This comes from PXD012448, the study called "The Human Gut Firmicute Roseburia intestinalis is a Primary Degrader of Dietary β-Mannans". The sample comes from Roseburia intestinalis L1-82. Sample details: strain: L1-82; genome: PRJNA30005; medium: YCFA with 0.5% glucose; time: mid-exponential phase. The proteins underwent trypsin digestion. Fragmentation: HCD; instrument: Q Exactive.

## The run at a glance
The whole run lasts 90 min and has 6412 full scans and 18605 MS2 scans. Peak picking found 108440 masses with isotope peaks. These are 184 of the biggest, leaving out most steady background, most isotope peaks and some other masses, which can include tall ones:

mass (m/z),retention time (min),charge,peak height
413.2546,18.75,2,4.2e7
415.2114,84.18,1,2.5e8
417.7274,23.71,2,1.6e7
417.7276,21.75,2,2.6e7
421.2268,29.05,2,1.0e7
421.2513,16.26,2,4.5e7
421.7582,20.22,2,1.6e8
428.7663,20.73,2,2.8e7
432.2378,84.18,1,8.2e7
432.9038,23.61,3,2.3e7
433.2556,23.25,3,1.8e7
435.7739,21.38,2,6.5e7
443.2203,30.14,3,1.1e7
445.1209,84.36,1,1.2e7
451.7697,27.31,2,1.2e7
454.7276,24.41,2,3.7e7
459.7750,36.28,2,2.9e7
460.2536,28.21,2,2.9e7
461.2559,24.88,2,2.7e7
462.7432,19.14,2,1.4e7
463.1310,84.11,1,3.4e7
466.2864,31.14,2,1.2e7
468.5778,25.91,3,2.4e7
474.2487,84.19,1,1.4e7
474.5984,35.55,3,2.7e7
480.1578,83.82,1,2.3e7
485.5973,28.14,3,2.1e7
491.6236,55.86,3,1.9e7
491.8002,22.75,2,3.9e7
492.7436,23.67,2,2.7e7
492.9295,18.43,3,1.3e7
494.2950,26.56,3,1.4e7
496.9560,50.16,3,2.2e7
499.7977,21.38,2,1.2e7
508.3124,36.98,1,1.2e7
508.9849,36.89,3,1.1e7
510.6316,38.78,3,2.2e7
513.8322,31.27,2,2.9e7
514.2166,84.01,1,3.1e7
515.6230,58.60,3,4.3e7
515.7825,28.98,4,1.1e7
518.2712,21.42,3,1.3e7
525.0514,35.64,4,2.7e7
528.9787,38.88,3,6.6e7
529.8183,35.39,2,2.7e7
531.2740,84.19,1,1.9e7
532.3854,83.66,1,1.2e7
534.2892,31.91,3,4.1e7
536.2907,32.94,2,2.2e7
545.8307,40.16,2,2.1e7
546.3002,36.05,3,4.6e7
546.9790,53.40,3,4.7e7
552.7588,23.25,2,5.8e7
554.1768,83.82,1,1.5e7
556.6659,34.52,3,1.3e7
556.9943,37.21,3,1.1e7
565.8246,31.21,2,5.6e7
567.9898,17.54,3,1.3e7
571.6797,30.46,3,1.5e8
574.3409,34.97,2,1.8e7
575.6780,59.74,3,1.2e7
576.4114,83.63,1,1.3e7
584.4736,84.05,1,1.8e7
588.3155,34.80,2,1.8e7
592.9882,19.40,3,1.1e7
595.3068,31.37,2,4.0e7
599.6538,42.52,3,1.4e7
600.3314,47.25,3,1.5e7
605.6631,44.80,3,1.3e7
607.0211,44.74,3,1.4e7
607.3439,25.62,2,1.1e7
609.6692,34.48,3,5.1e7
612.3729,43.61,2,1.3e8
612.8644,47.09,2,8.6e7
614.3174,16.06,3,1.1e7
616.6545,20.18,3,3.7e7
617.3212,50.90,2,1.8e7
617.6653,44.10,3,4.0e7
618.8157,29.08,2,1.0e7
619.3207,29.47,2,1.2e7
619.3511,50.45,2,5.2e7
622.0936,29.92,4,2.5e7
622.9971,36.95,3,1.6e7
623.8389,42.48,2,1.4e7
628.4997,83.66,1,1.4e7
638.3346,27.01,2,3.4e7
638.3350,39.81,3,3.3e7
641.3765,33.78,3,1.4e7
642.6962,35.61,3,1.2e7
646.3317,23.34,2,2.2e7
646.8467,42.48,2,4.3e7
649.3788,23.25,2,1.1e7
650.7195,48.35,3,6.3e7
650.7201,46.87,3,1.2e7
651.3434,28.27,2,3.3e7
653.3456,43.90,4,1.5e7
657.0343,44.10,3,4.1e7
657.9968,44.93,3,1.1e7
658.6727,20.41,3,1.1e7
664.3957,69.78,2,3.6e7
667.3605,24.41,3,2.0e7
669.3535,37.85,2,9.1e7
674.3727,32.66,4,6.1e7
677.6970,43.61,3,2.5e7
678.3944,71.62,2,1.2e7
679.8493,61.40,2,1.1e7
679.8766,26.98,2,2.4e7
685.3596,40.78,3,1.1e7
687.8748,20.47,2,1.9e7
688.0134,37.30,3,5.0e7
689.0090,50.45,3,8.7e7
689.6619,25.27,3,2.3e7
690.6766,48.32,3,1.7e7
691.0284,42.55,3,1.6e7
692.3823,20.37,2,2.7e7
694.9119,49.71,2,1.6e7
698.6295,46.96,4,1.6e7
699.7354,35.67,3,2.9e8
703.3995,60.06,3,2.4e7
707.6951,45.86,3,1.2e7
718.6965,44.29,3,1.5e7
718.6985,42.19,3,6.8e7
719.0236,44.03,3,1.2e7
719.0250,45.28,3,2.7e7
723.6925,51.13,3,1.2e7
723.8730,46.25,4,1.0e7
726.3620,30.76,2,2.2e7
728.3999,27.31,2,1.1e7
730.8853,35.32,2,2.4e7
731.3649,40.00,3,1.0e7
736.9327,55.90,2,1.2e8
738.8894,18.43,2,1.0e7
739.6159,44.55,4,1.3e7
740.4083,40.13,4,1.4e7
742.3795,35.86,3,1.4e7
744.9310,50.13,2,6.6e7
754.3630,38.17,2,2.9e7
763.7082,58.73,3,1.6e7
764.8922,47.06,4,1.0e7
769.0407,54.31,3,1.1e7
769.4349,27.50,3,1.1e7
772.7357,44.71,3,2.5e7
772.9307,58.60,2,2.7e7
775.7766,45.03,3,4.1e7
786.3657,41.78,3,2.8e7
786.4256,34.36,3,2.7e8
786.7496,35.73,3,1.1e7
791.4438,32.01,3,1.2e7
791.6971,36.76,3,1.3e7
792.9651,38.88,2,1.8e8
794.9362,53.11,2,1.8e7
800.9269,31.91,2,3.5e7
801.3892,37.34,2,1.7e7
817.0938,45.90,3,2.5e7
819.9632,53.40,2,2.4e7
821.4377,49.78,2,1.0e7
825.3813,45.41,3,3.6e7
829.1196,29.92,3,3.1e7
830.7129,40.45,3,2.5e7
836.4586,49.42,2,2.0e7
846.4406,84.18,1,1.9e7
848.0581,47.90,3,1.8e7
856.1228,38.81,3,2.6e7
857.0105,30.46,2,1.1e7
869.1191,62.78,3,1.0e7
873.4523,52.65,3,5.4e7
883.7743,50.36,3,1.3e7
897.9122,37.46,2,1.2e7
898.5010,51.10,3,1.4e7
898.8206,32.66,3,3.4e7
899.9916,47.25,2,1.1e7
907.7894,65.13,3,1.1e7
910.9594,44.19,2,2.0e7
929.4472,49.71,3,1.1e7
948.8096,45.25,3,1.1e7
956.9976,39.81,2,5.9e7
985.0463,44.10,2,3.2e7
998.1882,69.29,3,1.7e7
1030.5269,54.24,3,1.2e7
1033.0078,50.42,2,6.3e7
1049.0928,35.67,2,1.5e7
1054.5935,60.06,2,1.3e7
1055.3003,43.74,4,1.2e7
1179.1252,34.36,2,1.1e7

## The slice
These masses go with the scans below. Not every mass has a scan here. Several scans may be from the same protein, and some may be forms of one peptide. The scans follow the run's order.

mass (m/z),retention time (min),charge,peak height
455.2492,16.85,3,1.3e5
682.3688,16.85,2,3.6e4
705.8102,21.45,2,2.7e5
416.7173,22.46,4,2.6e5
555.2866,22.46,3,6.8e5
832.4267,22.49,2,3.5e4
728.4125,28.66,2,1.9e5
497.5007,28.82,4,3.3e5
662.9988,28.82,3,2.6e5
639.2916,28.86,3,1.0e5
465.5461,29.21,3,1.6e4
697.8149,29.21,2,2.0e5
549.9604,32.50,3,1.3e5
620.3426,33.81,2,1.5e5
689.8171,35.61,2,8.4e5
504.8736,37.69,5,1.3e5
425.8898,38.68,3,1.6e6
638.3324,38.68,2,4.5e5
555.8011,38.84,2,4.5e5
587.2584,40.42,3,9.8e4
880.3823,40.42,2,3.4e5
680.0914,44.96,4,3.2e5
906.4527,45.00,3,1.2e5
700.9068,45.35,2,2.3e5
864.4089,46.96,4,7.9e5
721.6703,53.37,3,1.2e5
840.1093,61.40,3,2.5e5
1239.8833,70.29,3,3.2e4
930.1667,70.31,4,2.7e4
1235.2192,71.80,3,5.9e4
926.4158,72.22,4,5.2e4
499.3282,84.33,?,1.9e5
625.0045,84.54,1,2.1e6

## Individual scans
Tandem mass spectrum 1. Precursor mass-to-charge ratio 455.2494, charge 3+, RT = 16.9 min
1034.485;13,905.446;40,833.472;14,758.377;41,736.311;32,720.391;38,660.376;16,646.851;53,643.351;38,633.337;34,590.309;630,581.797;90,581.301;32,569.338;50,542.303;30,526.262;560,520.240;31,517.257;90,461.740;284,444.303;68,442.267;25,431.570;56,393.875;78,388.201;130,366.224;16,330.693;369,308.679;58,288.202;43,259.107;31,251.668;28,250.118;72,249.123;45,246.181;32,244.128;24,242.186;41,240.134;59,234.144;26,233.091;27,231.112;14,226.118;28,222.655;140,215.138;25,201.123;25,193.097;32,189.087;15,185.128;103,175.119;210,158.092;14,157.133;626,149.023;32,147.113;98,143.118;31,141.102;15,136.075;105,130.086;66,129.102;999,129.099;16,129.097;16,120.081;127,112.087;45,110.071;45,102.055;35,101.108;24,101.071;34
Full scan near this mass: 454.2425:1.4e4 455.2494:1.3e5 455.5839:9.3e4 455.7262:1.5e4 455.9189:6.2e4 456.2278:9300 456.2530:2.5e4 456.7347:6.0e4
Fragment assignments:
- 175.119: y1
- 288.202: y2
- 444.303: y3
- 222.655: y3++
- 660.376: y5
- 330.693: y5++
- 461.740: y7++
- 526.262: y8++
- 590.309: y9++
- 393.875: y9+++
- 646.851: y10++
- 431.570: y10+++
- 185.128: b2
- 442.267: b4
- 158.092: y1-NH3
- 542.303: y4-NH3
- 643.351: y5-NH3
- 758.377: y6-NH3
- 905.446: y7-NH3
- 1034.485: y8-NH3
- 517.257: y8-H2O++
- 581.301: y9-H2O++
- 581.797: y9-NH3++
- 157.133: a2
- 242.186: int. LK
- 520.240: int. KEFD
- 101.108: Imm-K
- 102.055: Imm-E
- 112.087: Imm-R-NH3
- 120.081: Imm-F
Best candidate: ALKEFDTDRLR
Probability correct: 0.99
Runners-up: -
Source protein: Histidinol-phosphate aminotransferase (hisC, A0A3R6I780)

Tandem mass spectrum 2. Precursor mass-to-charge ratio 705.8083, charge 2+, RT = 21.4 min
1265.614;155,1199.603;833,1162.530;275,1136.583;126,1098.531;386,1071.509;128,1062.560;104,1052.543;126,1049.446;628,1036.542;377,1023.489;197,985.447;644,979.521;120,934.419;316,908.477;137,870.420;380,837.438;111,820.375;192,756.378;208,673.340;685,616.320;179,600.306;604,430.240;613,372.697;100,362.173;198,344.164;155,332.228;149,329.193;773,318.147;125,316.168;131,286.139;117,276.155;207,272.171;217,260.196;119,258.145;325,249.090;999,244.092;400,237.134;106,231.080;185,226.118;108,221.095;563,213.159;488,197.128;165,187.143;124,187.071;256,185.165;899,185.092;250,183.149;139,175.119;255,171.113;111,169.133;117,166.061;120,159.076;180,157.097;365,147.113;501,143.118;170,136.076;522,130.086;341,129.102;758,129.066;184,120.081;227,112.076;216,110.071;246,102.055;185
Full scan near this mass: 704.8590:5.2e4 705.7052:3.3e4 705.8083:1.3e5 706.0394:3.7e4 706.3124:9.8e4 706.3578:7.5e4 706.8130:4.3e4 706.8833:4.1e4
Fragment assignments:
- 175.119: y1
- 272.171: y2
- 329.193: y3
- 430.240: y4
- 616.320: y5
- 673.340: y6
- 820.375: y7
- 934.419: y8
- 1049.446: y9
- 1162.530: y10
- 249.090: b2
- 362.173: b3
- 756.378: y7-CH4SO
- 870.420: y8-CH4SO
- 985.447: y9-CH4SO
- 1098.531: y10-CH4SO
- 185.092: b2-CH4SO
- 231.080: b2-H2O
- 344.164: b3-H2O
- 221.095: a2
Best candidate: M(ox)TLDNM(ox)GWTGPR
Probability correct: 0.99
Runners-up: -
Source protein: DUF2961 domain-containing protein (RIL182_02966, A0AAQ2UCZ2)

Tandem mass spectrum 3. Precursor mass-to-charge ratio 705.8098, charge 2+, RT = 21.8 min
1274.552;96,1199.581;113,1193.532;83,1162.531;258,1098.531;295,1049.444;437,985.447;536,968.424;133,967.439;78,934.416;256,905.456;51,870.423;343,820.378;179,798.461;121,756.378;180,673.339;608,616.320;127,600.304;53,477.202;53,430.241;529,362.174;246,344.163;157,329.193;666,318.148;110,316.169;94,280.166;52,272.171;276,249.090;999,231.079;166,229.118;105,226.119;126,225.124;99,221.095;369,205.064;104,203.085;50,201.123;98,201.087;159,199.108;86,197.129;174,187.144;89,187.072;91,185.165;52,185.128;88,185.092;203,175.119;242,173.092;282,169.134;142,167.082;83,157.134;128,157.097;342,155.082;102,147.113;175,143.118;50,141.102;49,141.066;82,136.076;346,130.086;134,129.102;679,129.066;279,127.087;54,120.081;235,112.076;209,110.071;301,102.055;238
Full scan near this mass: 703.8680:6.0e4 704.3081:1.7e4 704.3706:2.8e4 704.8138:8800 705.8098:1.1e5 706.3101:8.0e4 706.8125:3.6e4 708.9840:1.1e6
Same precursor as scan 2 and at about the same time. The peaks in common include that scan's y3, y4, y5, y6, y7, y8, y9 and y10.
Fragment assignments:
- 175.119: y1
- 272.171: y2
- 329.193: y3
- 430.241: y4
- 616.320: y5
- 673.339: y6
- 820.378: y7
- 934.416: y8
- 1049.444: y9
- 1162.531: y10
- 249.090: b2
- 362.174: b3
- 477.202: b4
- 756.378: y7-CH4SO
- 870.423: y8-CH4SO
- 985.447: y9-CH4SO
- 1098.531: y10-CH4SO
- 1199.581: y11-CH4SO
- 185.092: b2-CH4SO
- 231.079: b2-H2O
- 344.163: b3-H2O
- 221.095: a2
- 127.087: int. GP-CO
- 155.082: int. GP
- 201.123: int. LD-CO
- 205.064: int. M(ox)G
- 229.118: int. LD
Best candidate: M(ox)TLDNM(ox)GWTGPR
Probability correct: 0.99
Runners-up: -
Source protein: DUF2961 domain-containing protein (RIL182_02966, A0AAQ2UCZ2)

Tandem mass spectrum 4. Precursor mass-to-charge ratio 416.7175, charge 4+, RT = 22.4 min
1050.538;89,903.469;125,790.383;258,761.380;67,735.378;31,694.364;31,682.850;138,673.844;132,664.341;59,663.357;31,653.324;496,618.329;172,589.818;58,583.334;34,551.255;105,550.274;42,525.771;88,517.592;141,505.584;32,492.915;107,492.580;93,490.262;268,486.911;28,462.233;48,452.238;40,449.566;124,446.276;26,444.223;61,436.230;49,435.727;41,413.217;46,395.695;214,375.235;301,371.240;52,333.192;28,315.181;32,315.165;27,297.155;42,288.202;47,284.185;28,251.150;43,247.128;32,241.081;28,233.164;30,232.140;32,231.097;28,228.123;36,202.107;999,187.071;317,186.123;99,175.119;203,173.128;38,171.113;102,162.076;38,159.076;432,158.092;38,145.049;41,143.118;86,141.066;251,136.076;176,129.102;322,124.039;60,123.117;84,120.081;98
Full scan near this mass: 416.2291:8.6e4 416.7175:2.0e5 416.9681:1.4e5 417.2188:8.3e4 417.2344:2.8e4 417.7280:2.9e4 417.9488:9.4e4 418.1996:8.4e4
Fragment assignments:
- 175.119: y1
- 288.202: y2
- 375.235: y3
- 490.262: y4
- 653.324: y5
- 790.383: y6
- 395.695: y6++
- 903.469: y7
- 452.238: y7++
- 1050.538: y8
- 525.771: y8++
- 589.818: y9++
- 618.329: y10++
- 682.850: y11++
- 517.592: y13+++
- 171.113: b2
- 761.380: b7
- 158.092: y1-NH3
- 673.844: y11-H2O++
- 143.118: a2
- 159.076: int. GE-CO
- 186.123: int. GK
- 187.071: int. GE
- 251.150: int. LH
- 297.155: int. EGK-H2O
- 315.165: int. EGK
- 333.192: int. GKF
- 446.276: int. GKFL
- 462.233: int. EGKF
- 120.081: Imm-F
- 136.076: Imm-Y
Best candidate: LGEEGKFLHYDSIR
Probability correct: 0.99
Runners-up: -
Source protein: Hydrolase, NUDIX family (idi, C7GD95)

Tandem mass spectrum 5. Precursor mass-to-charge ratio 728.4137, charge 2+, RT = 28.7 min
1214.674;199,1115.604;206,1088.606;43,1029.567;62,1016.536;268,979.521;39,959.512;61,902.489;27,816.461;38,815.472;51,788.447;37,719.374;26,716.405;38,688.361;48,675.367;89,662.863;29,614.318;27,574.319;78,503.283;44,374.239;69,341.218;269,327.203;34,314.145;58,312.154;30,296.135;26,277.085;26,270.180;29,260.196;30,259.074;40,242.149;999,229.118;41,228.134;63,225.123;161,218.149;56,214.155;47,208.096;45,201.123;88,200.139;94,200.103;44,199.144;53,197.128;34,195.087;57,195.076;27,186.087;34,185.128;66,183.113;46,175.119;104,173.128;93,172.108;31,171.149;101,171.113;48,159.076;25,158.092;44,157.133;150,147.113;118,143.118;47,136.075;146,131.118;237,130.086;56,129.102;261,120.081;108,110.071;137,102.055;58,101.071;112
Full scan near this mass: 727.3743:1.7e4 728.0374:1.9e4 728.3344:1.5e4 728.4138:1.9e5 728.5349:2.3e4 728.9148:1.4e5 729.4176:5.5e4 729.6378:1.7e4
Fragment assignments:
- 147.113: y1
- 260.196: y2
- 374.239: y3
- 503.283: y4
- 574.319: y5
- 675.367: y6
- 788.447: y7
- 902.489: y8
- 959.512: y9
- 1016.536: y10
- 1115.604: y11
- 1214.674: y12
- 242.149: b2
- 341.218: b3
- 129.102: y1-H2O
- 130.086: y1-NH3
- 662.863: y13-H2O++
- 225.123: b2-NH3
- 214.155: a2
- 171.149: int. VV-CO
- 199.144: int. VV
- 200.139: int. QV-CO
- 228.134: int. QV
- 327.203: int. QVV
- 101.071: Imm-Q
- 102.055: Imm-E
Best candidate: IQVVGGNLTAENIK
Probability correct: 0.99
Runners-up: -
Source protein: 4Fe-4S binding domain protein (asrC, C7G5M2)

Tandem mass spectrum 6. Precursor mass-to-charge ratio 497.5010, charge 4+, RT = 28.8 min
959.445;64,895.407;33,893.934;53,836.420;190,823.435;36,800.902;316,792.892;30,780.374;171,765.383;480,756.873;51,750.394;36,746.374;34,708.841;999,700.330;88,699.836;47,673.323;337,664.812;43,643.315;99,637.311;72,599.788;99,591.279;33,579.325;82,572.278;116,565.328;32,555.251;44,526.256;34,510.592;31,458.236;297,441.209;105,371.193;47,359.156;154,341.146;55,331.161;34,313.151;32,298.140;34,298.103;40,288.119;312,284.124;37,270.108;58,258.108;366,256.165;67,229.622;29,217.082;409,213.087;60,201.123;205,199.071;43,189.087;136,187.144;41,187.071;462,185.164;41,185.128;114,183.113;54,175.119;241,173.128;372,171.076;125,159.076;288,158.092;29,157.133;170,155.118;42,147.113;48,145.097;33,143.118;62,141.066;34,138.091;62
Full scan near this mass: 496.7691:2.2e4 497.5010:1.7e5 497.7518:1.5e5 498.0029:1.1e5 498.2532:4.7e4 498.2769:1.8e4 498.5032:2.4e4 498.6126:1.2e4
Fragment assignments:
- 175.119: y1
- 458.236: y4
- 229.622: y4++
- 572.278: y5
- 643.315: y6
- 780.374: y7
- 895.407: y8
- 526.256: y9++
- 599.788: y10++
- 673.323: y11++
- 708.841: y12++
- 800.902: y14++
- 836.420: y15++
- 893.934: y16++
- 201.123: b2
- 765.383: b14++
- 510.592: b14+++
- 158.092: y1-NH3
- 441.209: y4-NH3
- 555.251: y5-NH3
- 591.279: y10-NH3++
- 664.812: y11-NH3++
- 700.330: y12-NH3++
- 183.113: b2-H2O
- 298.140: b3-H2O
- 699.836: b13-NH3++
- 173.128: a2
- 157.133: int. AI-CO
- 159.076: int. DA-CO
- 185.128: int. AI
- 187.071: int. DA
- 189.087: int. TD-CO
- 199.071: int. TD-H2O
- 217.082: int. TD
- 256.165: int. AAI
- 258.108: int. DAA
- 270.108: int. TDA-H2O
- 284.124: int. PGE
- 288.119: int. TDA
- 359.156: int. TDAA
- 371.193: int. DAAI
Best candidate: VTDAAIAFFRDHANPGER
Probability correct: 0.99
Runners-up: -
Source protein: 4Fe-4S binding domain protein (asrC, C7G5M2)

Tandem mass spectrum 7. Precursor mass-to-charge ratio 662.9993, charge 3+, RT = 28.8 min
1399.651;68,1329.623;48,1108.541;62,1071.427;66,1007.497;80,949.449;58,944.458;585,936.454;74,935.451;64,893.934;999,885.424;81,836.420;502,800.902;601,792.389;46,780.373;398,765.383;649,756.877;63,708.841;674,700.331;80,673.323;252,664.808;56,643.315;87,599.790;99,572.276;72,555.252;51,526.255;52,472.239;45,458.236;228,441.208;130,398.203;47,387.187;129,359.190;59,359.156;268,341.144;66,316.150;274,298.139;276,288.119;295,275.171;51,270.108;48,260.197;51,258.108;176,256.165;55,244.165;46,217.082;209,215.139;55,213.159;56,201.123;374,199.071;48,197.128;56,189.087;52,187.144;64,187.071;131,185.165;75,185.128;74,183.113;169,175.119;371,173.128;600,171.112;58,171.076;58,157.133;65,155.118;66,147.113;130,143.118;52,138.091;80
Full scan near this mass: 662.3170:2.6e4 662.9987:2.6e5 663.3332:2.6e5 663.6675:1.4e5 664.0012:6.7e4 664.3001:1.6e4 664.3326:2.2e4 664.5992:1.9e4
The same neutral mass as scan 6, at another charge and at about the same time. Recurring here: scan 6's y7, y9++, y10++, y11++, y12++, y14++, y15++ and y16++.
Fragment assignments:
- 175.119: y1
- 458.236: y4
- 572.276: y5
- 643.315: y6
- 780.373: y7
- 526.255: y9++
- 599.790: y10++
- 673.323: y11++
- 708.841: y12++
- 800.902: y14++
- 836.420: y15++
- 893.934: y16++
- 944.458: y17++
- 201.123: b2
- 316.150: b3
- 387.187: b4
- 765.383: b14++
- 441.208: y4-NH3
- 555.252: y5-NH3
- 664.808: y11-NH3++
- 1399.651: y12-NH3
- 700.331: y12-NH3++
- 792.389: y14-NH3++
- 885.424: y16-NH3++
- 935.451: y17-H2O++
- 183.113: b2-H2O
- 298.139: b3-H2O
- 173.128: a2
- 359.190: a4
- 157.133: int. AI-CO
- 185.128: int. AI
- 187.071: int. DA
- 189.087: int. TD-CO
- 199.071: int. TD-H2O
- 217.082: int. TD
- 256.165: int. AAI
- 258.108: int. DAA
- 270.108: int. TDA-H2O
- 288.119: int. TDA
- 359.156: int. TDAA
Best candidate: VTDAAIAFFRDHANPGER
Probability correct: 0.99
Runners-up: -
Source protein: 4Fe-4S binding domain protein (asrC, C7G5M2)

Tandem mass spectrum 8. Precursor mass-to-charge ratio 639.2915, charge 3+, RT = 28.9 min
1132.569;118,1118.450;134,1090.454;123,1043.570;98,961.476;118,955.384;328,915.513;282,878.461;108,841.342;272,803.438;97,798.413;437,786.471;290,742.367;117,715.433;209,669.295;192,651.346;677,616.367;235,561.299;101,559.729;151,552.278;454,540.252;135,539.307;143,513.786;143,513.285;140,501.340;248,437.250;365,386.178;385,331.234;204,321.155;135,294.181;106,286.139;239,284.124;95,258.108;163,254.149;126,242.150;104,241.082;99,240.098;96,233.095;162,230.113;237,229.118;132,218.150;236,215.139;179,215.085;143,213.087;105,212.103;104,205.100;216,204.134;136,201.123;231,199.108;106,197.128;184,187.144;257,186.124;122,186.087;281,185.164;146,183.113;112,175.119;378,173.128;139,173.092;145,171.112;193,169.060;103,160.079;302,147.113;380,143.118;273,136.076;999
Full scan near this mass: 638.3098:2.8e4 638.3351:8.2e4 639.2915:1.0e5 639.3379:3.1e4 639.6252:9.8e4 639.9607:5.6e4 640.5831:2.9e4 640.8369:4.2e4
Fragment assignments:
- 175.119: y1
- 437.250: y3
- 552.278: y4
- 651.346: y5
- 798.413: y6
- 961.476: y7
- 386.178: b3
- 540.252: b5
- 669.295: b6
- 841.342: b8
- 955.384: b9
- 1118.450: b10
- 559.729: b10++
- 321.155: y2-NH3
- 1090.454: a10
- 284.124: int. PGE
- 136.076: Imm-Y
Best candidate: RDNPGEGDNYFVDVYR
Probability correct: 0.99
Runners-up: -
Source protein: Hydrolase, NUDIX family (idi, C7GD95)

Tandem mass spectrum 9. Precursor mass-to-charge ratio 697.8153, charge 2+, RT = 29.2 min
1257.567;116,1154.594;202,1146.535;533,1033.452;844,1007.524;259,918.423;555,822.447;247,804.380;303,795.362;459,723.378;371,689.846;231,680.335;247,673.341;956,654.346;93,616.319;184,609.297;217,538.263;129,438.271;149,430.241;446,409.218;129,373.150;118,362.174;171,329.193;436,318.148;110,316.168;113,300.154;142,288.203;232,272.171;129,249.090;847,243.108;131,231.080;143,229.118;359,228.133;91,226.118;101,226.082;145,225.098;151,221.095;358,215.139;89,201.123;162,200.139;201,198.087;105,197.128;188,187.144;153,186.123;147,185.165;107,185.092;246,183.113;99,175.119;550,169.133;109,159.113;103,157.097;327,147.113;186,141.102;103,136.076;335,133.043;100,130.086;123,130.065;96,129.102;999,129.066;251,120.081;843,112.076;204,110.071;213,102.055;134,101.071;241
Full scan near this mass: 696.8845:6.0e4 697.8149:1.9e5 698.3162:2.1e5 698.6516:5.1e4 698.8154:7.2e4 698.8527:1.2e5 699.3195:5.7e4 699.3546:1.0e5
Relative to scan 2, the neutral mass is about 15.99 Da lighter. The peaks in common include scan 2's b2, b3, y1, y2, y3, y4, y5 and y6. Shifted by that mass: that scan's y7 to 804.380, y8 to 918.423, y9 to 1033.452, y10 to 1146.535.
Fragment assignments:
- 175.119: y1
- 272.171: y2
- 329.193: y3
- 430.241: y4
- 616.319: y5
- 673.341: y6
- 804.380: y7
- 918.423: y8
- 1033.452: y9
- 1146.535: y10
- 249.090: b2
- 362.174: b3
- 185.092: b2-CH4SO
- 231.080: b2-H2O
- 221.095: a2
Best candidate: M(ox)TLDNMGWTGPR
Probability correct: 0.99
Runners-up: -
Source protein: DUF2961 domain-containing protein (RIL182_02966, A0AAQ2UCZ2)

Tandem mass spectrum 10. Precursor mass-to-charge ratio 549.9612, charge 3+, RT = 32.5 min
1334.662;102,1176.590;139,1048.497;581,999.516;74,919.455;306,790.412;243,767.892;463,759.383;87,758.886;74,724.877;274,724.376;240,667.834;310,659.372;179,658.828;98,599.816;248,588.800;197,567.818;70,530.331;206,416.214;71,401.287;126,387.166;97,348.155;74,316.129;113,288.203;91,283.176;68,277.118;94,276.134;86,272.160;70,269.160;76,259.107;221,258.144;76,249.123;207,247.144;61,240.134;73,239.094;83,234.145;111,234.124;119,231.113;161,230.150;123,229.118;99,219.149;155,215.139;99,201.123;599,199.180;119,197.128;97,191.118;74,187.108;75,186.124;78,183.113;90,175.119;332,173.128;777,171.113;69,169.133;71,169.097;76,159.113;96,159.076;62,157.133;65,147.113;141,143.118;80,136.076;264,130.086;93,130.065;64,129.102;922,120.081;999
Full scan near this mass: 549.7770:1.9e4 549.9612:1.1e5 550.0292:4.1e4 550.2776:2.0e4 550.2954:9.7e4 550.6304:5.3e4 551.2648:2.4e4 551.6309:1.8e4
Fragment assignments:
- 175.119: y1
- 288.203: y2
- 401.287: y3
- 530.331: y4
- 659.372: y5
- 790.412: y6
- 919.455: y7
- 1048.497: y8
- 1176.590: y9
- 588.800: y9++
- 1334.662: y11
- 667.834: y11++
- 724.376: y12++
- 767.892: y13++
- 201.123: b2
- 658.828: y11-H2O++
- 758.886: y13-H2O++
- 759.383: y13-NH3++
- 183.113: b2-H2O
- 173.128: a2
- 143.118: int. IG-CO
- 159.076: int. GT
- 171.113: int. IG
- 230.150: int. TK
- 240.134: int. KE-H2O
- 258.144: int. KE
- 272.160: int. IGT
- 416.214: int. GTKE
- 724.877: y12++ 13C
Best candidate: ISIGTKEEMEELIR
Probability correct: 0.99
Runners-up: -
Source protein: Histidinol-phosphate aminotransferase (hisC, A0A3R6I780)

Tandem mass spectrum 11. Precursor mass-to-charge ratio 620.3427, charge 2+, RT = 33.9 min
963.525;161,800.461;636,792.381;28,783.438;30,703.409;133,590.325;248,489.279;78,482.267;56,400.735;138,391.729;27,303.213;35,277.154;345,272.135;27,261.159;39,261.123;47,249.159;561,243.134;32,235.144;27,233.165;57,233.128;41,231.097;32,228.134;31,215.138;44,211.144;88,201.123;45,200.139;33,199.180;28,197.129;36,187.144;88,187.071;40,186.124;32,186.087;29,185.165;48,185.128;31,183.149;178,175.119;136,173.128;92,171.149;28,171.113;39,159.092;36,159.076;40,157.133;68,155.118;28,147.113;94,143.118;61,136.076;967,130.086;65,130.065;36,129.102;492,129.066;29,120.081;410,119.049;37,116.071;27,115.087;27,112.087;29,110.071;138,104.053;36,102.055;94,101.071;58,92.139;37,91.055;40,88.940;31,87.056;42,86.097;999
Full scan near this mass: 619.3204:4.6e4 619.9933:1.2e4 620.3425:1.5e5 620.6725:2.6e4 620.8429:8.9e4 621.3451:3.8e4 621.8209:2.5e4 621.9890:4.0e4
Fragment assignments:
- 175.119: y1
- 489.279: y4
- 590.325: y5
- 703.409: y6
- 800.461: y7
- 400.735: y7++
- 963.525: y8
- 482.267: y8++
- 277.154: b2
- 272.135: y2-NH3
- 783.438: y7-NH3
- 391.729: y7-H2O++
- 249.159: a2
- 173.128: int. SL-CO
- 183.149: int. PI-CO
- 187.144: int. IT-CO
- 197.129: int. IT-H2O
- 200.139: int. LN-CO
- 201.123: int. SL
- 211.144: int. PI
- 215.138: int. IT
- 228.134: int. LN
- 233.128: int. YP-CO
- 261.123: int. YP
- 86.097: Imm-L/I
- 87.056: Imm-N
- 112.087: Imm-R-NH3
- 136.076: Imm-Y
Best candidate: LYYPITSLNR
Probability correct: 0.99
Runners-up: -
Source protein: Uncharacterized protein (RIL182_00367, C7GFV0)

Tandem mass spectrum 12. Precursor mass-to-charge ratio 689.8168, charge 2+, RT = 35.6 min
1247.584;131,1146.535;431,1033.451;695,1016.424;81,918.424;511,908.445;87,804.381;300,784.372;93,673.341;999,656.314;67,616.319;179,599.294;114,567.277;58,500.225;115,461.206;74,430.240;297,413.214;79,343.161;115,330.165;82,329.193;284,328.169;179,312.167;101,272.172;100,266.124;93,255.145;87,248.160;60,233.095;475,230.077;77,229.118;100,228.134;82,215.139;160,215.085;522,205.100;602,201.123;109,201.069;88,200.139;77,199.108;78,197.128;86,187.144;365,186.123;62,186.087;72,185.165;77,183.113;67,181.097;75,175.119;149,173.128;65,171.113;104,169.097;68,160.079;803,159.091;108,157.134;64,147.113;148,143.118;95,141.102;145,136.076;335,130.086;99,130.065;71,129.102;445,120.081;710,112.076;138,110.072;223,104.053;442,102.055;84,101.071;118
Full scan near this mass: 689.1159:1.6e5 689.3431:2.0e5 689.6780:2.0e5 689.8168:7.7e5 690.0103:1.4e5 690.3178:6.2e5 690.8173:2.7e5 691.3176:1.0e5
Against scan 9, this peptide measures about 16.00 Da lighter. The peaks in common include that scan's y3, y4, y5, y6, y7, y8, y9 and y10. Shifted by that mass: that scan's b2 to 233.095.
Fragment assignments:
- 175.119: y1
- 272.172: y2
- 329.193: y3
- 430.240: y4
- 616.319: y5
- 673.341: y6
- 804.381: y7
- 918.424: y8
- 1033.451: y9
- 1146.535: y10
- 1247.584: y11
- 233.095: b2
- 461.206: b4
- 255.145: y2-NH3
- 312.167: y3-NH3
- 413.214: y4-NH3
- 599.294: y5-NH3
- 656.314: y6-NH3
- 1016.424: y9-NH3
- 215.085: b2-H2O
- 328.169: b3-H2O
- 205.100: a2
- 187.144: int. TL-CO
- 197.128: int. TL-H2O
- 201.123: int. LD-CO
- 215.139: int. TL
- 229.118: int. LD
- 230.077: int. DN
- 330.165: int. TLD
- 343.161: int. LDN
- 104.053: Imm-M
- 159.091: Imm-W
Best candidate: MTLDNMGWTGPR
Probability correct: 0.99
Runners-up: -
Source protein: DUF2961 domain-containing protein (RIL182_02966, A0AAQ2UCZ2)

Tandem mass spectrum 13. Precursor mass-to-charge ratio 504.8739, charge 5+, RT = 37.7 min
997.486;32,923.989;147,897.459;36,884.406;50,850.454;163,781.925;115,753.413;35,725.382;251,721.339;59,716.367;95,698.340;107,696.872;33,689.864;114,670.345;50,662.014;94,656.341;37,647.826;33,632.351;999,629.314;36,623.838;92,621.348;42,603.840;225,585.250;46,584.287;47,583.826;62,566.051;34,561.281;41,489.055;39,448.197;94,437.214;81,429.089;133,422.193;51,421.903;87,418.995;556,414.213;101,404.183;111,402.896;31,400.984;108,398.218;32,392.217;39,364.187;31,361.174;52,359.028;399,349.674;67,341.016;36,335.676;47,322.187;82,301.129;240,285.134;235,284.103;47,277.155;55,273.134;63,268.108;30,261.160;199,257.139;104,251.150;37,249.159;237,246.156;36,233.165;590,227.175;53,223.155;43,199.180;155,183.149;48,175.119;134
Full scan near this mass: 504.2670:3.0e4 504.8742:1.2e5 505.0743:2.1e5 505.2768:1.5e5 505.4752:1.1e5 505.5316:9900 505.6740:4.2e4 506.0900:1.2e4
Fragment assignments:
- 175.119: y1
- 322.187: y2
- 621.348: y4
- 897.459: y6
- 583.826: y8++
- 632.351: y9++
- 421.903: y9+++
- 689.864: y10++
- 725.382: y11++
- 781.925: y12++
- 850.454: y13++
- 923.989: y14++
- 662.014: y15+++
- 716.367: y16+++
- 261.160: b2
- 623.838: y9-NH3++
- 233.165: a2
- 199.180: int. LL-CO
- 223.155: int. HI-CO
- 227.175: int. LL
- 249.159: int. LY-CO
- 251.150: int. HI
- 257.139: int. HF-CO
- 273.134: int. YH-CO
- 277.155: int. LY
- 285.134: int. HF
- 301.129: int. YH
- 398.218: int. FHI
- 414.213: int. LYH
- 422.193: int. HFH
- 437.214: int. HIAD
- 448.197: int. YHF
- 561.281: int. LYHF
Best candidate: FLLYHFHIADPIRFENK(cam)FR
Probability correct: 0.70
Runners-up: something unlisted (0.30)
Source protein: DUF2961 domain-containing protein (RIL182_02966, A0AAQ2UCZ2), if the peptide is right

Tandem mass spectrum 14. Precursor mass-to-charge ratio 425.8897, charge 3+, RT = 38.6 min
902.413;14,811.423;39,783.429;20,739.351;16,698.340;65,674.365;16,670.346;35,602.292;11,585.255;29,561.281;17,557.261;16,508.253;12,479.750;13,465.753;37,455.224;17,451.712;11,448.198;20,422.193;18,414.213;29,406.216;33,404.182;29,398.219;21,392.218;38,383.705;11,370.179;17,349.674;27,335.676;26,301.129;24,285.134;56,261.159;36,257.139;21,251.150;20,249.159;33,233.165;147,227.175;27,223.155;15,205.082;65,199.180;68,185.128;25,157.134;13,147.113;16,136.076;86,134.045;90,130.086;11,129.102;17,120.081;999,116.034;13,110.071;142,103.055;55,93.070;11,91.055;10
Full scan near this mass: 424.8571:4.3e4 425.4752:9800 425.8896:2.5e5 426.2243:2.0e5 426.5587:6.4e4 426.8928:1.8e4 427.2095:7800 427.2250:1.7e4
Fragment assignments:
- 134.045: y1
- 205.082: y2
- 455.224: y4
- 602.292: y5
- 739.351: y6
- 370.179: y6++
- 902.413: y7
- 451.712: y7++
- 508.253: y8++
- 261.159: b2
- 674.365: b5
- 479.750: b7++
- 116.034: y1-H2O
- 233.165: a2
- 157.134: int. IA-CO
- 185.128: int. IA
- 199.180: int. LL-CO
- 223.155: int. HI-CO
- 227.175: int. LL
- 251.150: int. HI
- 257.139: int. HF-CO
- 285.134: int. HF
- 301.129: int. YH
- 398.219: int. FHI
- 414.213: int. LYH
- 422.193: int. HFH
- 448.198: int. YHF
- 561.281: int. LYHF
- 585.255: int. YHFH
- 110.071: Imm-H
- 120.081: Imm-F
- 136.076: Imm-Y
Best candidate: FLLYHFHIAD
Probability correct: 0.99
Runners-up: -
Source protein: DUF2961 domain-containing protein (RIL182_02966, A0AAQ2UCZ2)

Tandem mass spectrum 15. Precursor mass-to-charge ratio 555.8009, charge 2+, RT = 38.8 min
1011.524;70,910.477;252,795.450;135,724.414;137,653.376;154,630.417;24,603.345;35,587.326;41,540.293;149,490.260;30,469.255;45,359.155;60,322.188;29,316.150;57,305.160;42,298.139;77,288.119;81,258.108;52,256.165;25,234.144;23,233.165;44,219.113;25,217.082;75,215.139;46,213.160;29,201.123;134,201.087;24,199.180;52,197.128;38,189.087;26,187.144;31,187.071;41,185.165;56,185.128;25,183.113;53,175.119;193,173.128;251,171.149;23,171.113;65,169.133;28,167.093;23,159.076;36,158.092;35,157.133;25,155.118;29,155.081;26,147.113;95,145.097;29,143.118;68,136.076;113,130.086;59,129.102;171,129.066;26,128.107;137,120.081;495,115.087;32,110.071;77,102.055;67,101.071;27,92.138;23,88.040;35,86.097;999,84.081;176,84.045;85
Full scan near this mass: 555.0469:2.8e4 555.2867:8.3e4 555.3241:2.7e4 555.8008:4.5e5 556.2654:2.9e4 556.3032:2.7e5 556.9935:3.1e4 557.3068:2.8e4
Against scan 7, the neutral mass is about 876.39 Da lighter. Shared peaks include that scan's b2, b3 and y1.
Fragment assignments:
- 175.119: y1
- 322.188: y2
- 469.255: y3
- 540.293: y4
- 653.376: y5
- 724.414: y6
- 795.450: y7
- 910.477: y8
- 1011.524: y9
- 201.123: b2
- 316.150: b3
- 158.092: y1-NH3
- 305.160: y2-NH3
- 183.113: b2-H2O
- 298.139: b3-H2O
- 173.128: a2
- 157.133: int. AI-CO
- 159.076: int. DA-CO
- 185.128: int. AI
- 187.071: int. DA
- 189.087: int. TD-CO
- 217.082: int. TD
- 219.113: int. AF
- 256.165: int. AAI
- 258.108: int. DAA
- 288.119: int. TDA
- 359.155: int. TDAA
- 86.097: Imm-L/I
- 88.040: Imm-D
- 120.081: Imm-F
Best candidate: VTDAAIAFFR
Probability correct: 0.99
Runners-up: -
Source protein: 4Fe-4S binding domain protein (asrC, C7G5M2)

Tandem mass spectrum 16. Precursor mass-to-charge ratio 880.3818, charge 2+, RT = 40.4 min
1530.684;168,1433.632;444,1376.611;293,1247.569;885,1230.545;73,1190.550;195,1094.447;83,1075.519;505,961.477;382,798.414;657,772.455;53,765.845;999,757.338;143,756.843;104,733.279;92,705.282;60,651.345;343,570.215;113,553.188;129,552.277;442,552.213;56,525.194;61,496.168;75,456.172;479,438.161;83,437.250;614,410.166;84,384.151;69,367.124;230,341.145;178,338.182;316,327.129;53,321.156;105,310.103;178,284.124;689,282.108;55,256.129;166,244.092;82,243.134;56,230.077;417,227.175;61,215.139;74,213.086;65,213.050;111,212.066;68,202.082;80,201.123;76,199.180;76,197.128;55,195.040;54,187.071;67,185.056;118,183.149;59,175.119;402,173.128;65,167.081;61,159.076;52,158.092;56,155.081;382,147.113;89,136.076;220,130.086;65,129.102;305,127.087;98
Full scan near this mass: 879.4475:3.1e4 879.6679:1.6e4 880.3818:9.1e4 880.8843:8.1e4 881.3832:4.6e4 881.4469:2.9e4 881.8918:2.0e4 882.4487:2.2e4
Against scan 8, the neutral mass is about 156.10 Da lighter. The peaks in common include scan 8's y1, y3, y4, y5, y6 and y7. Moved by the same mass: scan 8's b3 to 230.077 (b2 here), b5 to 384.151 (b4 here).
Fragment assignments:
- 175.119: y1
- 338.182: y2
- 437.250: y3
- 552.277: y4
- 651.345: y5
- 798.414: y6
- 961.477: y7
- 1075.519: y8
- 1190.550: y9
- 1247.569: y10
- 1376.611: y11
- 1433.632: y12
- 1530.684: y13
- 765.845: y13++
- 230.077: b2
- 327.129: b3
- 384.151: b4
- 570.215: b6
- 158.092: y1-NH3
- 321.156: y2-NH3
- 1230.545: y10-NH3
- 756.843: y13-H2O++
- 757.338: y13-NH3++
- 212.066: b2-H2O
- 213.050: b2-NH3
- 310.103: b3-NH3
- 367.124: b4-NH3
- 496.168: b5-NH3
- 553.188: b6-NH3
- 202.082: a2
- 127.087: int. PG-CO
- 155.081: int. PG
- 159.076: int. GE-CO
- 187.071: int. GE
- 244.092: int. GEG
- 284.124: int. PGE
- 341.145: int. PGEG
- 456.172: int. PGEGD
- 136.076: Imm-Y
Best candidate: DNPGEGDNYFVDVYR
Probability correct: 0.99
Runners-up: -
Source protein: Hydrolase, NUDIX family (idi, C7GD95)

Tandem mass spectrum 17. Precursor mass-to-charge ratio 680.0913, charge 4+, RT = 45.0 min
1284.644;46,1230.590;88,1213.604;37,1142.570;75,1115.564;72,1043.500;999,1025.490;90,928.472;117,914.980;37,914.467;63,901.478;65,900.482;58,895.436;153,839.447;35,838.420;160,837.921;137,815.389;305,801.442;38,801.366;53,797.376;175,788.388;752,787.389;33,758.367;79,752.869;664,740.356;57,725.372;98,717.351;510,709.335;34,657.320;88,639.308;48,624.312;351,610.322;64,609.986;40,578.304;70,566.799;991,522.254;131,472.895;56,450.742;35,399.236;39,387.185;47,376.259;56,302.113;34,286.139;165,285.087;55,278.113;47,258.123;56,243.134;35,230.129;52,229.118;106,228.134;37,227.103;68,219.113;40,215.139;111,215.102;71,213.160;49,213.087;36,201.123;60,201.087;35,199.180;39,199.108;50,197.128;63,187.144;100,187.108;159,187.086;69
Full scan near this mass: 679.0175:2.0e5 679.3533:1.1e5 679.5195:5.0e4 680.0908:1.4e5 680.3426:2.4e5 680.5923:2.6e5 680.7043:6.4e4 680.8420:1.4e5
Fragment assignments:
- 566.799: y9++
- 624.312: y10++
- 717.351: y11++
- 752.869: y12++
- 788.388: y13++
- 837.921: y14++
- 895.436: y15++
- 243.134: b2
- 399.236: b3
- 657.320: b5
- 758.367: b6
- 815.389: b7
- 928.472: b8
- 1043.500: b9
- 522.254: b9++
- 1142.570: b10
- 1213.604: b11
- 1284.644: b12
- 578.304: y4-NH3
- 725.372: y5-NH3
- 1115.564: y9-NH3
- 1230.590: y10-NH3
- 639.308: b5-H2O
- 740.356: b6-H2O
- 797.376: b7-H2O
- 1025.490: b9-H2O
- 215.139: a2
- 787.389: a7
- 900.482: a8
- 187.108: int. DV-CO
- 201.123: int. LD-CO
- 215.102: int. DV
- 229.118: int. LD
- 230.129: int. AW-CO
- 258.123: int. AW
- 278.113: int. GGY
- 286.139: int. GLD
- 302.113: int. WD
- 387.185: int. TGLD
- 838.420: y14++ 13C
- 901.478: a8 13C
Best candidate: EIREETGLDVAAWDGGYLFTYRR
Probability correct: 0.99
Runners-up: -
Source protein: Hydrolase, NUDIX family (idi, C7GD95)

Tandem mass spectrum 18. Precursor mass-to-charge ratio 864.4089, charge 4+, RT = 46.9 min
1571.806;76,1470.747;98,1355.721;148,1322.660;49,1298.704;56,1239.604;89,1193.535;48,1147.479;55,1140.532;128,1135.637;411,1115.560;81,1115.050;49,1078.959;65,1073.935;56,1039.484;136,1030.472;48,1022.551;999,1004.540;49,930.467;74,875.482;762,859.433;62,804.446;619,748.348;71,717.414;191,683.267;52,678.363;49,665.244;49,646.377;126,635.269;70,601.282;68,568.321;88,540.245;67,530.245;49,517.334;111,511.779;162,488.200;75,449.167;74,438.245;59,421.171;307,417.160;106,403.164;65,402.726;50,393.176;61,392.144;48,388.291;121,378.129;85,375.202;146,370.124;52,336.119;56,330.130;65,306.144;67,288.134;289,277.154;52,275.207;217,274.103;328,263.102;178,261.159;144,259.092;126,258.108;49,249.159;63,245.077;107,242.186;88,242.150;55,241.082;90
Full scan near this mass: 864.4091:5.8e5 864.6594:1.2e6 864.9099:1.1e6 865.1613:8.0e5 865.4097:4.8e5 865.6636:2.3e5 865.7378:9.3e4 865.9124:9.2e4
Fragment assignments:
- 275.207: y2
- 388.291: y3
- 517.334: y4
- 646.377: y5
- 717.414: y6
- 804.446: y7
- 402.726: y7++
- 875.482: y8
- 438.245: y8++
- 1022.551: y9
- 511.779: y9++
- 1135.637: y10
- 568.321: y10++
- 1298.704: y11
- 1355.721: y12
- 678.363: y12++
- 1470.747: y13
- 1571.806: y14
- 306.144: b3
- 421.171: b4
- 683.267: b6
- 1078.959: b19++
- 1004.540: y9-H2O
- 288.134: b3-H2O
- 403.164: b4-H2O
- 393.176: a4
- 241.082: int. EE-H2O
- 242.150: int. LQ
- 242.186: int. LK
- 245.077: int. DE
- 249.159: int. YL-CO
- 258.108: int. QE
- 259.092: int. EE
- 263.102: int. DF
- 274.103: int. SAD
- 277.154: int. YL
- 330.130: int. AEE
- 336.119: int. DGY
- 378.129: int. DFD
- 392.144: int. FDE
- 417.160: int. SAEE
- 449.167: int. ADFD
Best candidate: FSADFDESDLKLQEEETDGYLFASAEEIKK
Probability correct: 0.50
Runners-up: FSADFDESDIKLQEEETDGYLFASAEEIKK (0.50)
The I/L forms fit the peaks equally well.
Source protein: Hydrolase, NUDIX family (idi, C7GD95)
Probably co-isolated: LFNIVTPDNAYFGQK, 2+, precursor 863.95. Ions: b2 261.159, b3 375.202, y9 1039.484, y10 1140.532, y11 1239.604

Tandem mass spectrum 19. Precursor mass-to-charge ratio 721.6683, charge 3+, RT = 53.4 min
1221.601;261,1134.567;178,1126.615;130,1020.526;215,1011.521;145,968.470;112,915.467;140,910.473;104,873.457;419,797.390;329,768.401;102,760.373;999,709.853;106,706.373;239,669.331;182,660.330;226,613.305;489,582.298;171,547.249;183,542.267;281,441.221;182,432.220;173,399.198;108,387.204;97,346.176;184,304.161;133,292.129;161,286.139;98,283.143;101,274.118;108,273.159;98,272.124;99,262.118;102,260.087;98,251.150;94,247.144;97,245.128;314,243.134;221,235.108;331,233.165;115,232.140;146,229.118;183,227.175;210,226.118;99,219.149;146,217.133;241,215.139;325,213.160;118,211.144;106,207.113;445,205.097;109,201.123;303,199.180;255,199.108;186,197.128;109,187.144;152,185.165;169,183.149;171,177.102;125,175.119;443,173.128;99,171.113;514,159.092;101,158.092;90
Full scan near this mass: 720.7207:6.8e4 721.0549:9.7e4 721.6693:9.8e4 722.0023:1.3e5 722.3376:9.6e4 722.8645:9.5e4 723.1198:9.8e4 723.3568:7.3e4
Fragment assignments:
- 175.119: y1
- 304.161: y2
- 441.221: y3
- 542.267: y4
- 613.305: y5
- 760.373: y6
- 873.457: y7
- 1020.526: y8
- 1134.567: y9
- 1221.601: y10
- 171.113: b2
- 158.092: y1-NH3
- 387.204: b4-H2O
- 260.087: int. GDS
- 274.118: int. GFS-H2O
- 292.129: int. GFS
Best candidate: LGFSFGDSMSNFIFATHER
Probability correct: 0.99
Runners-up: -
Source protein: Histidinol-phosphate aminotransferase (hisC, A0A3R6I780)

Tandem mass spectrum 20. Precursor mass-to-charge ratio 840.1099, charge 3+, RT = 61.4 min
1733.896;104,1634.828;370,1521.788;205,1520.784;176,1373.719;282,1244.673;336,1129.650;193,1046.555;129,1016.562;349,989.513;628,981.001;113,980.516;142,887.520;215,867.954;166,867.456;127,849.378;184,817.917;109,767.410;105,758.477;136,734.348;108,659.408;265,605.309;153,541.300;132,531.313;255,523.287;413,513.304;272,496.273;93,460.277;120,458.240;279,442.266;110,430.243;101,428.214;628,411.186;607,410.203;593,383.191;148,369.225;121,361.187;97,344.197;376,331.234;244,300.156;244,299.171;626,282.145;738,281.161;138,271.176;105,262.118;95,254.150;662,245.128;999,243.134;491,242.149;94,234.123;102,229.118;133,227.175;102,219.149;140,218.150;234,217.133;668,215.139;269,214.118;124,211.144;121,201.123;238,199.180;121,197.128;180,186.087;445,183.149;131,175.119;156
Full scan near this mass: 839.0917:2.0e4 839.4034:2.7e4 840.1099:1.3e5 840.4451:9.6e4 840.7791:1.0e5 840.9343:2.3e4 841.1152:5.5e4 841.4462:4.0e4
Fragment assignments:
- 218.150: y2
- 331.234: y3
- 460.277: y4
- 531.313: y5
- 659.408: y6
- 758.477: y7
- 887.520: y8
- 1016.562: y9
- 1129.650: y10
- 1244.673: y11
- 1373.719: y12
- 1520.784: y13
- 1634.828: y14
- 817.917: y14++
- 1733.896: y15
- 867.456: y15++
- 989.513: y17++
- 186.087: b2
- 299.171: b3
- 428.214: b4
- 541.300: b5
- 201.123: y2-NH3
- 442.266: y4-H2O
- 513.304: y5-H2O
- 981.001: y17-NH3++
- 281.161: b3-H2O
- 282.145: b3-NH3
- 410.203: b4-H2O
- 411.186: b4-NH3
- 523.287: b5-H2O
- 767.410: b7-H2O
- 980.516: b9-H2O
- 271.176: a3
- 183.149: int. IP-CO
- 211.144: int. IP
- 214.118: int. VN
- 215.139: int. IE-CO
- 217.133: int. PF-CO
- 229.118: int. DI
- 234.123: int. NF-CO
- 243.134: int. IE
- 245.128: int. PF
- 262.118: int. NF
- 300.156: int. GIE
- 344.197: int. PFV
- 361.187: int. FVN
- 458.240: int. PFVN
- 605.309: int. PFVNF
- 734.348: int. PFVNFE
- 867.954: y15++ 13C
- 1521.788: y13 13C
Best candidate: QGIEIPFVNFEDIEEVKAELAK
Probability correct: 0.99
Runners-up: -
Source protein: 4Fe-4S binding domain protein (asrC, C7G5M2)

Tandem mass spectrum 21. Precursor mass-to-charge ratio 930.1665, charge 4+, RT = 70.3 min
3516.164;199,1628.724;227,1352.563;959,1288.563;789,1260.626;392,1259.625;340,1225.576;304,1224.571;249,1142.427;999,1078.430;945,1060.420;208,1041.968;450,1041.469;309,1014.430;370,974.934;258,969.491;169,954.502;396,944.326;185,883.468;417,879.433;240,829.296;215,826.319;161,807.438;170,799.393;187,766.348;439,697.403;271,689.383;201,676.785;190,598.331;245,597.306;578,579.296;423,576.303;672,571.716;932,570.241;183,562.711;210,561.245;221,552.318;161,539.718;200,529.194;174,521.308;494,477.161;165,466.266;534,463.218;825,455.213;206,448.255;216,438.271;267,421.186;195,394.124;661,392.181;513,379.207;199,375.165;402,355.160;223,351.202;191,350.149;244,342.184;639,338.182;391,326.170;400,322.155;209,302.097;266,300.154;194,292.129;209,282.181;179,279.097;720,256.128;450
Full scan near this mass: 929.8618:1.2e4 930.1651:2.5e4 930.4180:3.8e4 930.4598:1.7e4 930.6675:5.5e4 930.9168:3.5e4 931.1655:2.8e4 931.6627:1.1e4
Fragment assignments:
- 322.155: y2
- 829.296: y6
- 944.326: y7
- 1142.427: y9
- 571.716: y9++
- 1352.563: y11
- 676.785: y11++
- 974.934: y17++
- 279.097: b2
- 394.124: b3
- 1078.430: b9
- 539.718: y9-CH4SO++
- 562.711: y9-H2O++
- 1288.563: y11-CH4SO
- 826.319: b7-H2O
- 1060.420: b9-H2O
- 256.128: int. PSA
- 282.181: int. APL
- 342.184: int. PLM
- 421.186: int. AYW
- 466.266: int. PSAPL
- 552.318: int. PLMPL
- 597.306: int. PSAPLM
Best candidate: YDDYTSVAYWYQTLPSAPLMPLPTDAEM(ox)C(cam)M(ox)R
Probability correct: 0.90
Runners-up: -
Source protein: DUF2961 domain-containing protein (RIL182_02966, A0AAQ2UCZ2)

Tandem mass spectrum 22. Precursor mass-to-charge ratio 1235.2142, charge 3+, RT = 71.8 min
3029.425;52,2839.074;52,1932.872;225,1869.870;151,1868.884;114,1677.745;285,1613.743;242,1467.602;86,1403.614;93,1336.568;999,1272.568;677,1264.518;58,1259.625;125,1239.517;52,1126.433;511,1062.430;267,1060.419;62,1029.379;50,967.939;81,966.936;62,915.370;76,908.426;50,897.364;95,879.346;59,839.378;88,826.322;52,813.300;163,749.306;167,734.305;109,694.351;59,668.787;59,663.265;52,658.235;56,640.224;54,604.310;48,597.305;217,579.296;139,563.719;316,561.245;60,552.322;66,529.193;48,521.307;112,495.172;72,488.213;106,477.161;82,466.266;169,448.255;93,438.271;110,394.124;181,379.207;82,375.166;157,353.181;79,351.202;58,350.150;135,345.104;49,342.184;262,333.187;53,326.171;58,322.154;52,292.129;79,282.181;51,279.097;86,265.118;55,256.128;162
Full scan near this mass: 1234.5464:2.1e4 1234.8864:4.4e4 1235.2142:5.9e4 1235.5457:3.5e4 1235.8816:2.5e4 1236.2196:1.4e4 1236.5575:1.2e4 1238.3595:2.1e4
Fragment assignments:
- 322.154: y2
- 813.300: y6
- 1029.379: y8
- 1126.433: y9
- 563.719: y9++
- 1239.517: y10
- 1336.568: y11
- 668.787: y11++
- 1467.602: y12
- 734.305: y12++
- 1677.745: y14
- 839.378: y14++
- 1932.872: y17
- 966.936: y17++
- 279.097: b2
- 394.124: b3
- 658.235: b5
- 915.370: b8
- 1264.518: b10
- 749.306: y6-CH4SO
- 1062.430: y9-CH4SO
- 1272.568: y11-CH4SO
- 1403.614: y12-CH4SO
- 1613.743: y14-CH4SO
- 640.224: b5-H2O
- 826.322: b7-H2O
- 897.364: b8-H2O
- 1060.419: b9-H2O
- 256.128: int. PSA
- 265.118: int. YT
- 282.181: int. APL
- 292.129: int. YQ
- 342.184: int. PLM
- 350.150: int. YW
- 353.181: int. PSAP
- 466.266: int. PSAPL
- 495.172: int. DDYT
- 552.322: int. PLMPL
- 597.305: int. PSAPLM
Best candidate: YDDYTSVAYWYQTLPSAPLMPLPTDAEMC(cam)M(ox)R with an M+2 precursor
Probability correct: 0.55
Runners-up: YDDYTSVAYWYQ(deam)TLPSAPLMPLPTDAEMC(cam)M(ox)R with an M+1 precursor (0.30); something unlisted (0.15)
Either deamidation, or the instrument picked a heavier isotope.
Source protein: DUF2961 domain-containing protein (RIL182_02966, A0AAQ2UCZ2), if the peptide is right

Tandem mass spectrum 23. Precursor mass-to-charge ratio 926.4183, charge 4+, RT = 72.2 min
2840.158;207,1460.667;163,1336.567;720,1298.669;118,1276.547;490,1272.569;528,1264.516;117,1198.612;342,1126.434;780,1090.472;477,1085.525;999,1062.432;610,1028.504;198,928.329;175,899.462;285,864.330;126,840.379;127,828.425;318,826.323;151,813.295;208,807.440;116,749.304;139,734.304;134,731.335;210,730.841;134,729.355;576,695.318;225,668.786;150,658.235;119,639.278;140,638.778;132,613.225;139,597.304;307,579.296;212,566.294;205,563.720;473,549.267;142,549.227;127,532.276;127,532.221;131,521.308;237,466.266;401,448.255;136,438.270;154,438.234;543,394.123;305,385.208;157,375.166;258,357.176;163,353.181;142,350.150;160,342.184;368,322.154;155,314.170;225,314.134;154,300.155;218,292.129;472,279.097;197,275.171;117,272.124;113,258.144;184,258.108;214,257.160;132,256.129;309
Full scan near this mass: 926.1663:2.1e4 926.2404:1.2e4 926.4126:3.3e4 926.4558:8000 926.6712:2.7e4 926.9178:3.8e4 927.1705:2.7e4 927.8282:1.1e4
Fragment assignments:
- 322.154: y2
- 613.225: y4
- 928.329: y7
- 1126.434: y9
- 563.720: y9++
- 1336.567: y11
- 668.786: y11++
- 734.304: y12++
- 279.097: b2
- 394.123: b3
- 658.235: b5
- 1264.516: b10
- 549.227: y4-CH4SO
- 749.304: y6-CH4SO
- 864.330: y7-CH4SO
- 1062.432: y9-CH4SO
- 1272.569: y11-CH4SO
- 826.323: b7-H2O
- 256.129: int. PSA
- 258.144: int. SVA
- 314.134: int. PTD
- 342.184: int. PLM
- 353.181: int. PSAP
- 466.266: int. PSAPL
- 597.304: int. PSAPLM
Best candidate: YDDYTSVAYWYQTLPSAPLMPLPTDAEMC(cam)M(ox)R with an M+1 precursor
Probability correct: 0.75
Runners-up: YDDYTSVAYWYQTLPSAPLMPLPTDAEM(ox)C(cam)MR with an M+1 precursor (0.10)
Positional isomers that this scan does not fully resolve.
Source protein: DUF2961 domain-containing protein (RIL182_02966, A0AAQ2UCZ2)

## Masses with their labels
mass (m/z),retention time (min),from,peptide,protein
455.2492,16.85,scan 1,ALKEFDTDRLR,hisC
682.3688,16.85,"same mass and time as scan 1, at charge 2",ALKEFDTDRLR,hisC
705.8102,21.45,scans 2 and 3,M(ox)TLDNM(ox)GWTGPR,DUF2961 domain-containing protein (A0AAQ2UCZ2)
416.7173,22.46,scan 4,LGEEGKFLHYDSIR,idi
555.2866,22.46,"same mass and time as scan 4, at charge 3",LGEEGKFLHYDSIR,idi
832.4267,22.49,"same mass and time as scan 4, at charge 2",LGEEGKFLHYDSIR,idi
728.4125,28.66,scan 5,IQVVGGNLTAENIK,asrC
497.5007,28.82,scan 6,VTDAAIAFFRDHANPGER,asrC
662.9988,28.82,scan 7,VTDAAIAFFRDHANPGER,asrC
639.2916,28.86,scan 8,RDNPGEGDNYFVDVYR,idi
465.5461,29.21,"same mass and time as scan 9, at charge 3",M(ox)TLDNMGWTGPR,DUF2961 domain-containing protein (A0AAQ2UCZ2)
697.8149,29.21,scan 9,M(ox)TLDNMGWTGPR,DUF2961 domain-containing protein (A0AAQ2UCZ2)
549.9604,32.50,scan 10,ISIGTKEEMEELIR,hisC
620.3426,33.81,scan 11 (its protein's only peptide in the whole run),LYYPITSLNR,Uncharacterized protein (C7GFV0) (rests on one peptide)
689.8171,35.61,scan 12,MTLDNMGWTGPR,DUF2961 domain-containing protein (A0AAQ2UCZ2)
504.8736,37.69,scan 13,FLLYHFHIADPIRFENK(cam)FR (uncertain),"DUF2961 domain-containing protein (A0AAQ2UCZ2), if the peptide is right"
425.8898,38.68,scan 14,FLLYHFHIAD,DUF2961 domain-containing protein (A0AAQ2UCZ2)
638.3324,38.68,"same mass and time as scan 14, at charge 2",FLLYHFHIAD,DUF2961 domain-containing protein (A0AAQ2UCZ2)
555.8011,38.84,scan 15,VTDAAIAFFR,asrC
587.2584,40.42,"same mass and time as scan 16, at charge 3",DNPGEGDNYFVDVYR,idi
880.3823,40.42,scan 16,DNPGEGDNYFVDVYR,idi
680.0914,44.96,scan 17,EIREETGLDVAAWDGGYLFTYRR,idi
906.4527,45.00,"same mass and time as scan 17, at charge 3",EIREETGLDVAAWDGGYLFTYRR,idi
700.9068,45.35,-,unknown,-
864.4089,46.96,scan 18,FSADFDESDLKLQEEETDGYLFASAEEIKK (I or L uncertain),idi
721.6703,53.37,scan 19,LGFSFGDSMSNFIFATHER,hisC
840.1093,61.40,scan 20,QGIEIPFVNFEDIEEVKAELAK,asrC
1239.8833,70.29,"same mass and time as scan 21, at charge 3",YDDYTSVAYWYQTLPSAPLMPLPTDAEM(ox)C(cam)M(ox)R,DUF2961 domain-containing protein (A0AAQ2UCZ2)
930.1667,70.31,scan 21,YDDYTSVAYWYQTLPSAPLMPLPTDAEM(ox)C(cam)M(ox)R,DUF2961 domain-containing protein (A0AAQ2UCZ2)
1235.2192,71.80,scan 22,YDDYTSVAYWYQTLPSAPLMPLPTDAEMC(cam)M(ox)R with an M+2 precursor (uncertain),"DUF2961 domain-containing protein (A0AAQ2UCZ2), if the peptide is right"
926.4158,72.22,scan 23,YDDYTSVAYWYQTLPSAPLMPLPTDAEMC(cam)M(ox)R with an M+1 precursor (site uncertain),DUF2961 domain-containing protein (A0AAQ2UCZ2)
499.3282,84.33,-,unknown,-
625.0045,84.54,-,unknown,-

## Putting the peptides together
- Scans 1, 10 and 19: 3 peptides of Histidinol-phosphate aminotransferase (hisC, A0A3R6I780). These scans cover residues 44-54, 282-300 and 331-344 of its 351 residues.
- Scans 2, 3, 9, 12, 14, 21 and 23: 3 peptides of DUF2961 domain-containing protein (RIL182_02966, A0AAQ2UCZ2). These scans cover residues 281-290 and 300-342 of its 342 residues. Scans 13 and 22 may belong here too.
- Scans 4, 8, 16, 17 and 18: 5 peptides of Hydrolase, NUDIX family (idi, C7GD95). These scans cover residues 102-183 of its 187 residues.
- Scans 5, 6, 7, 15 and 20: 4 peptides of 4Fe-4S binding domain protein (asrC, C7G5M2). These scans cover residues 27-40, 60-81 and 247-264 of its 288 residues.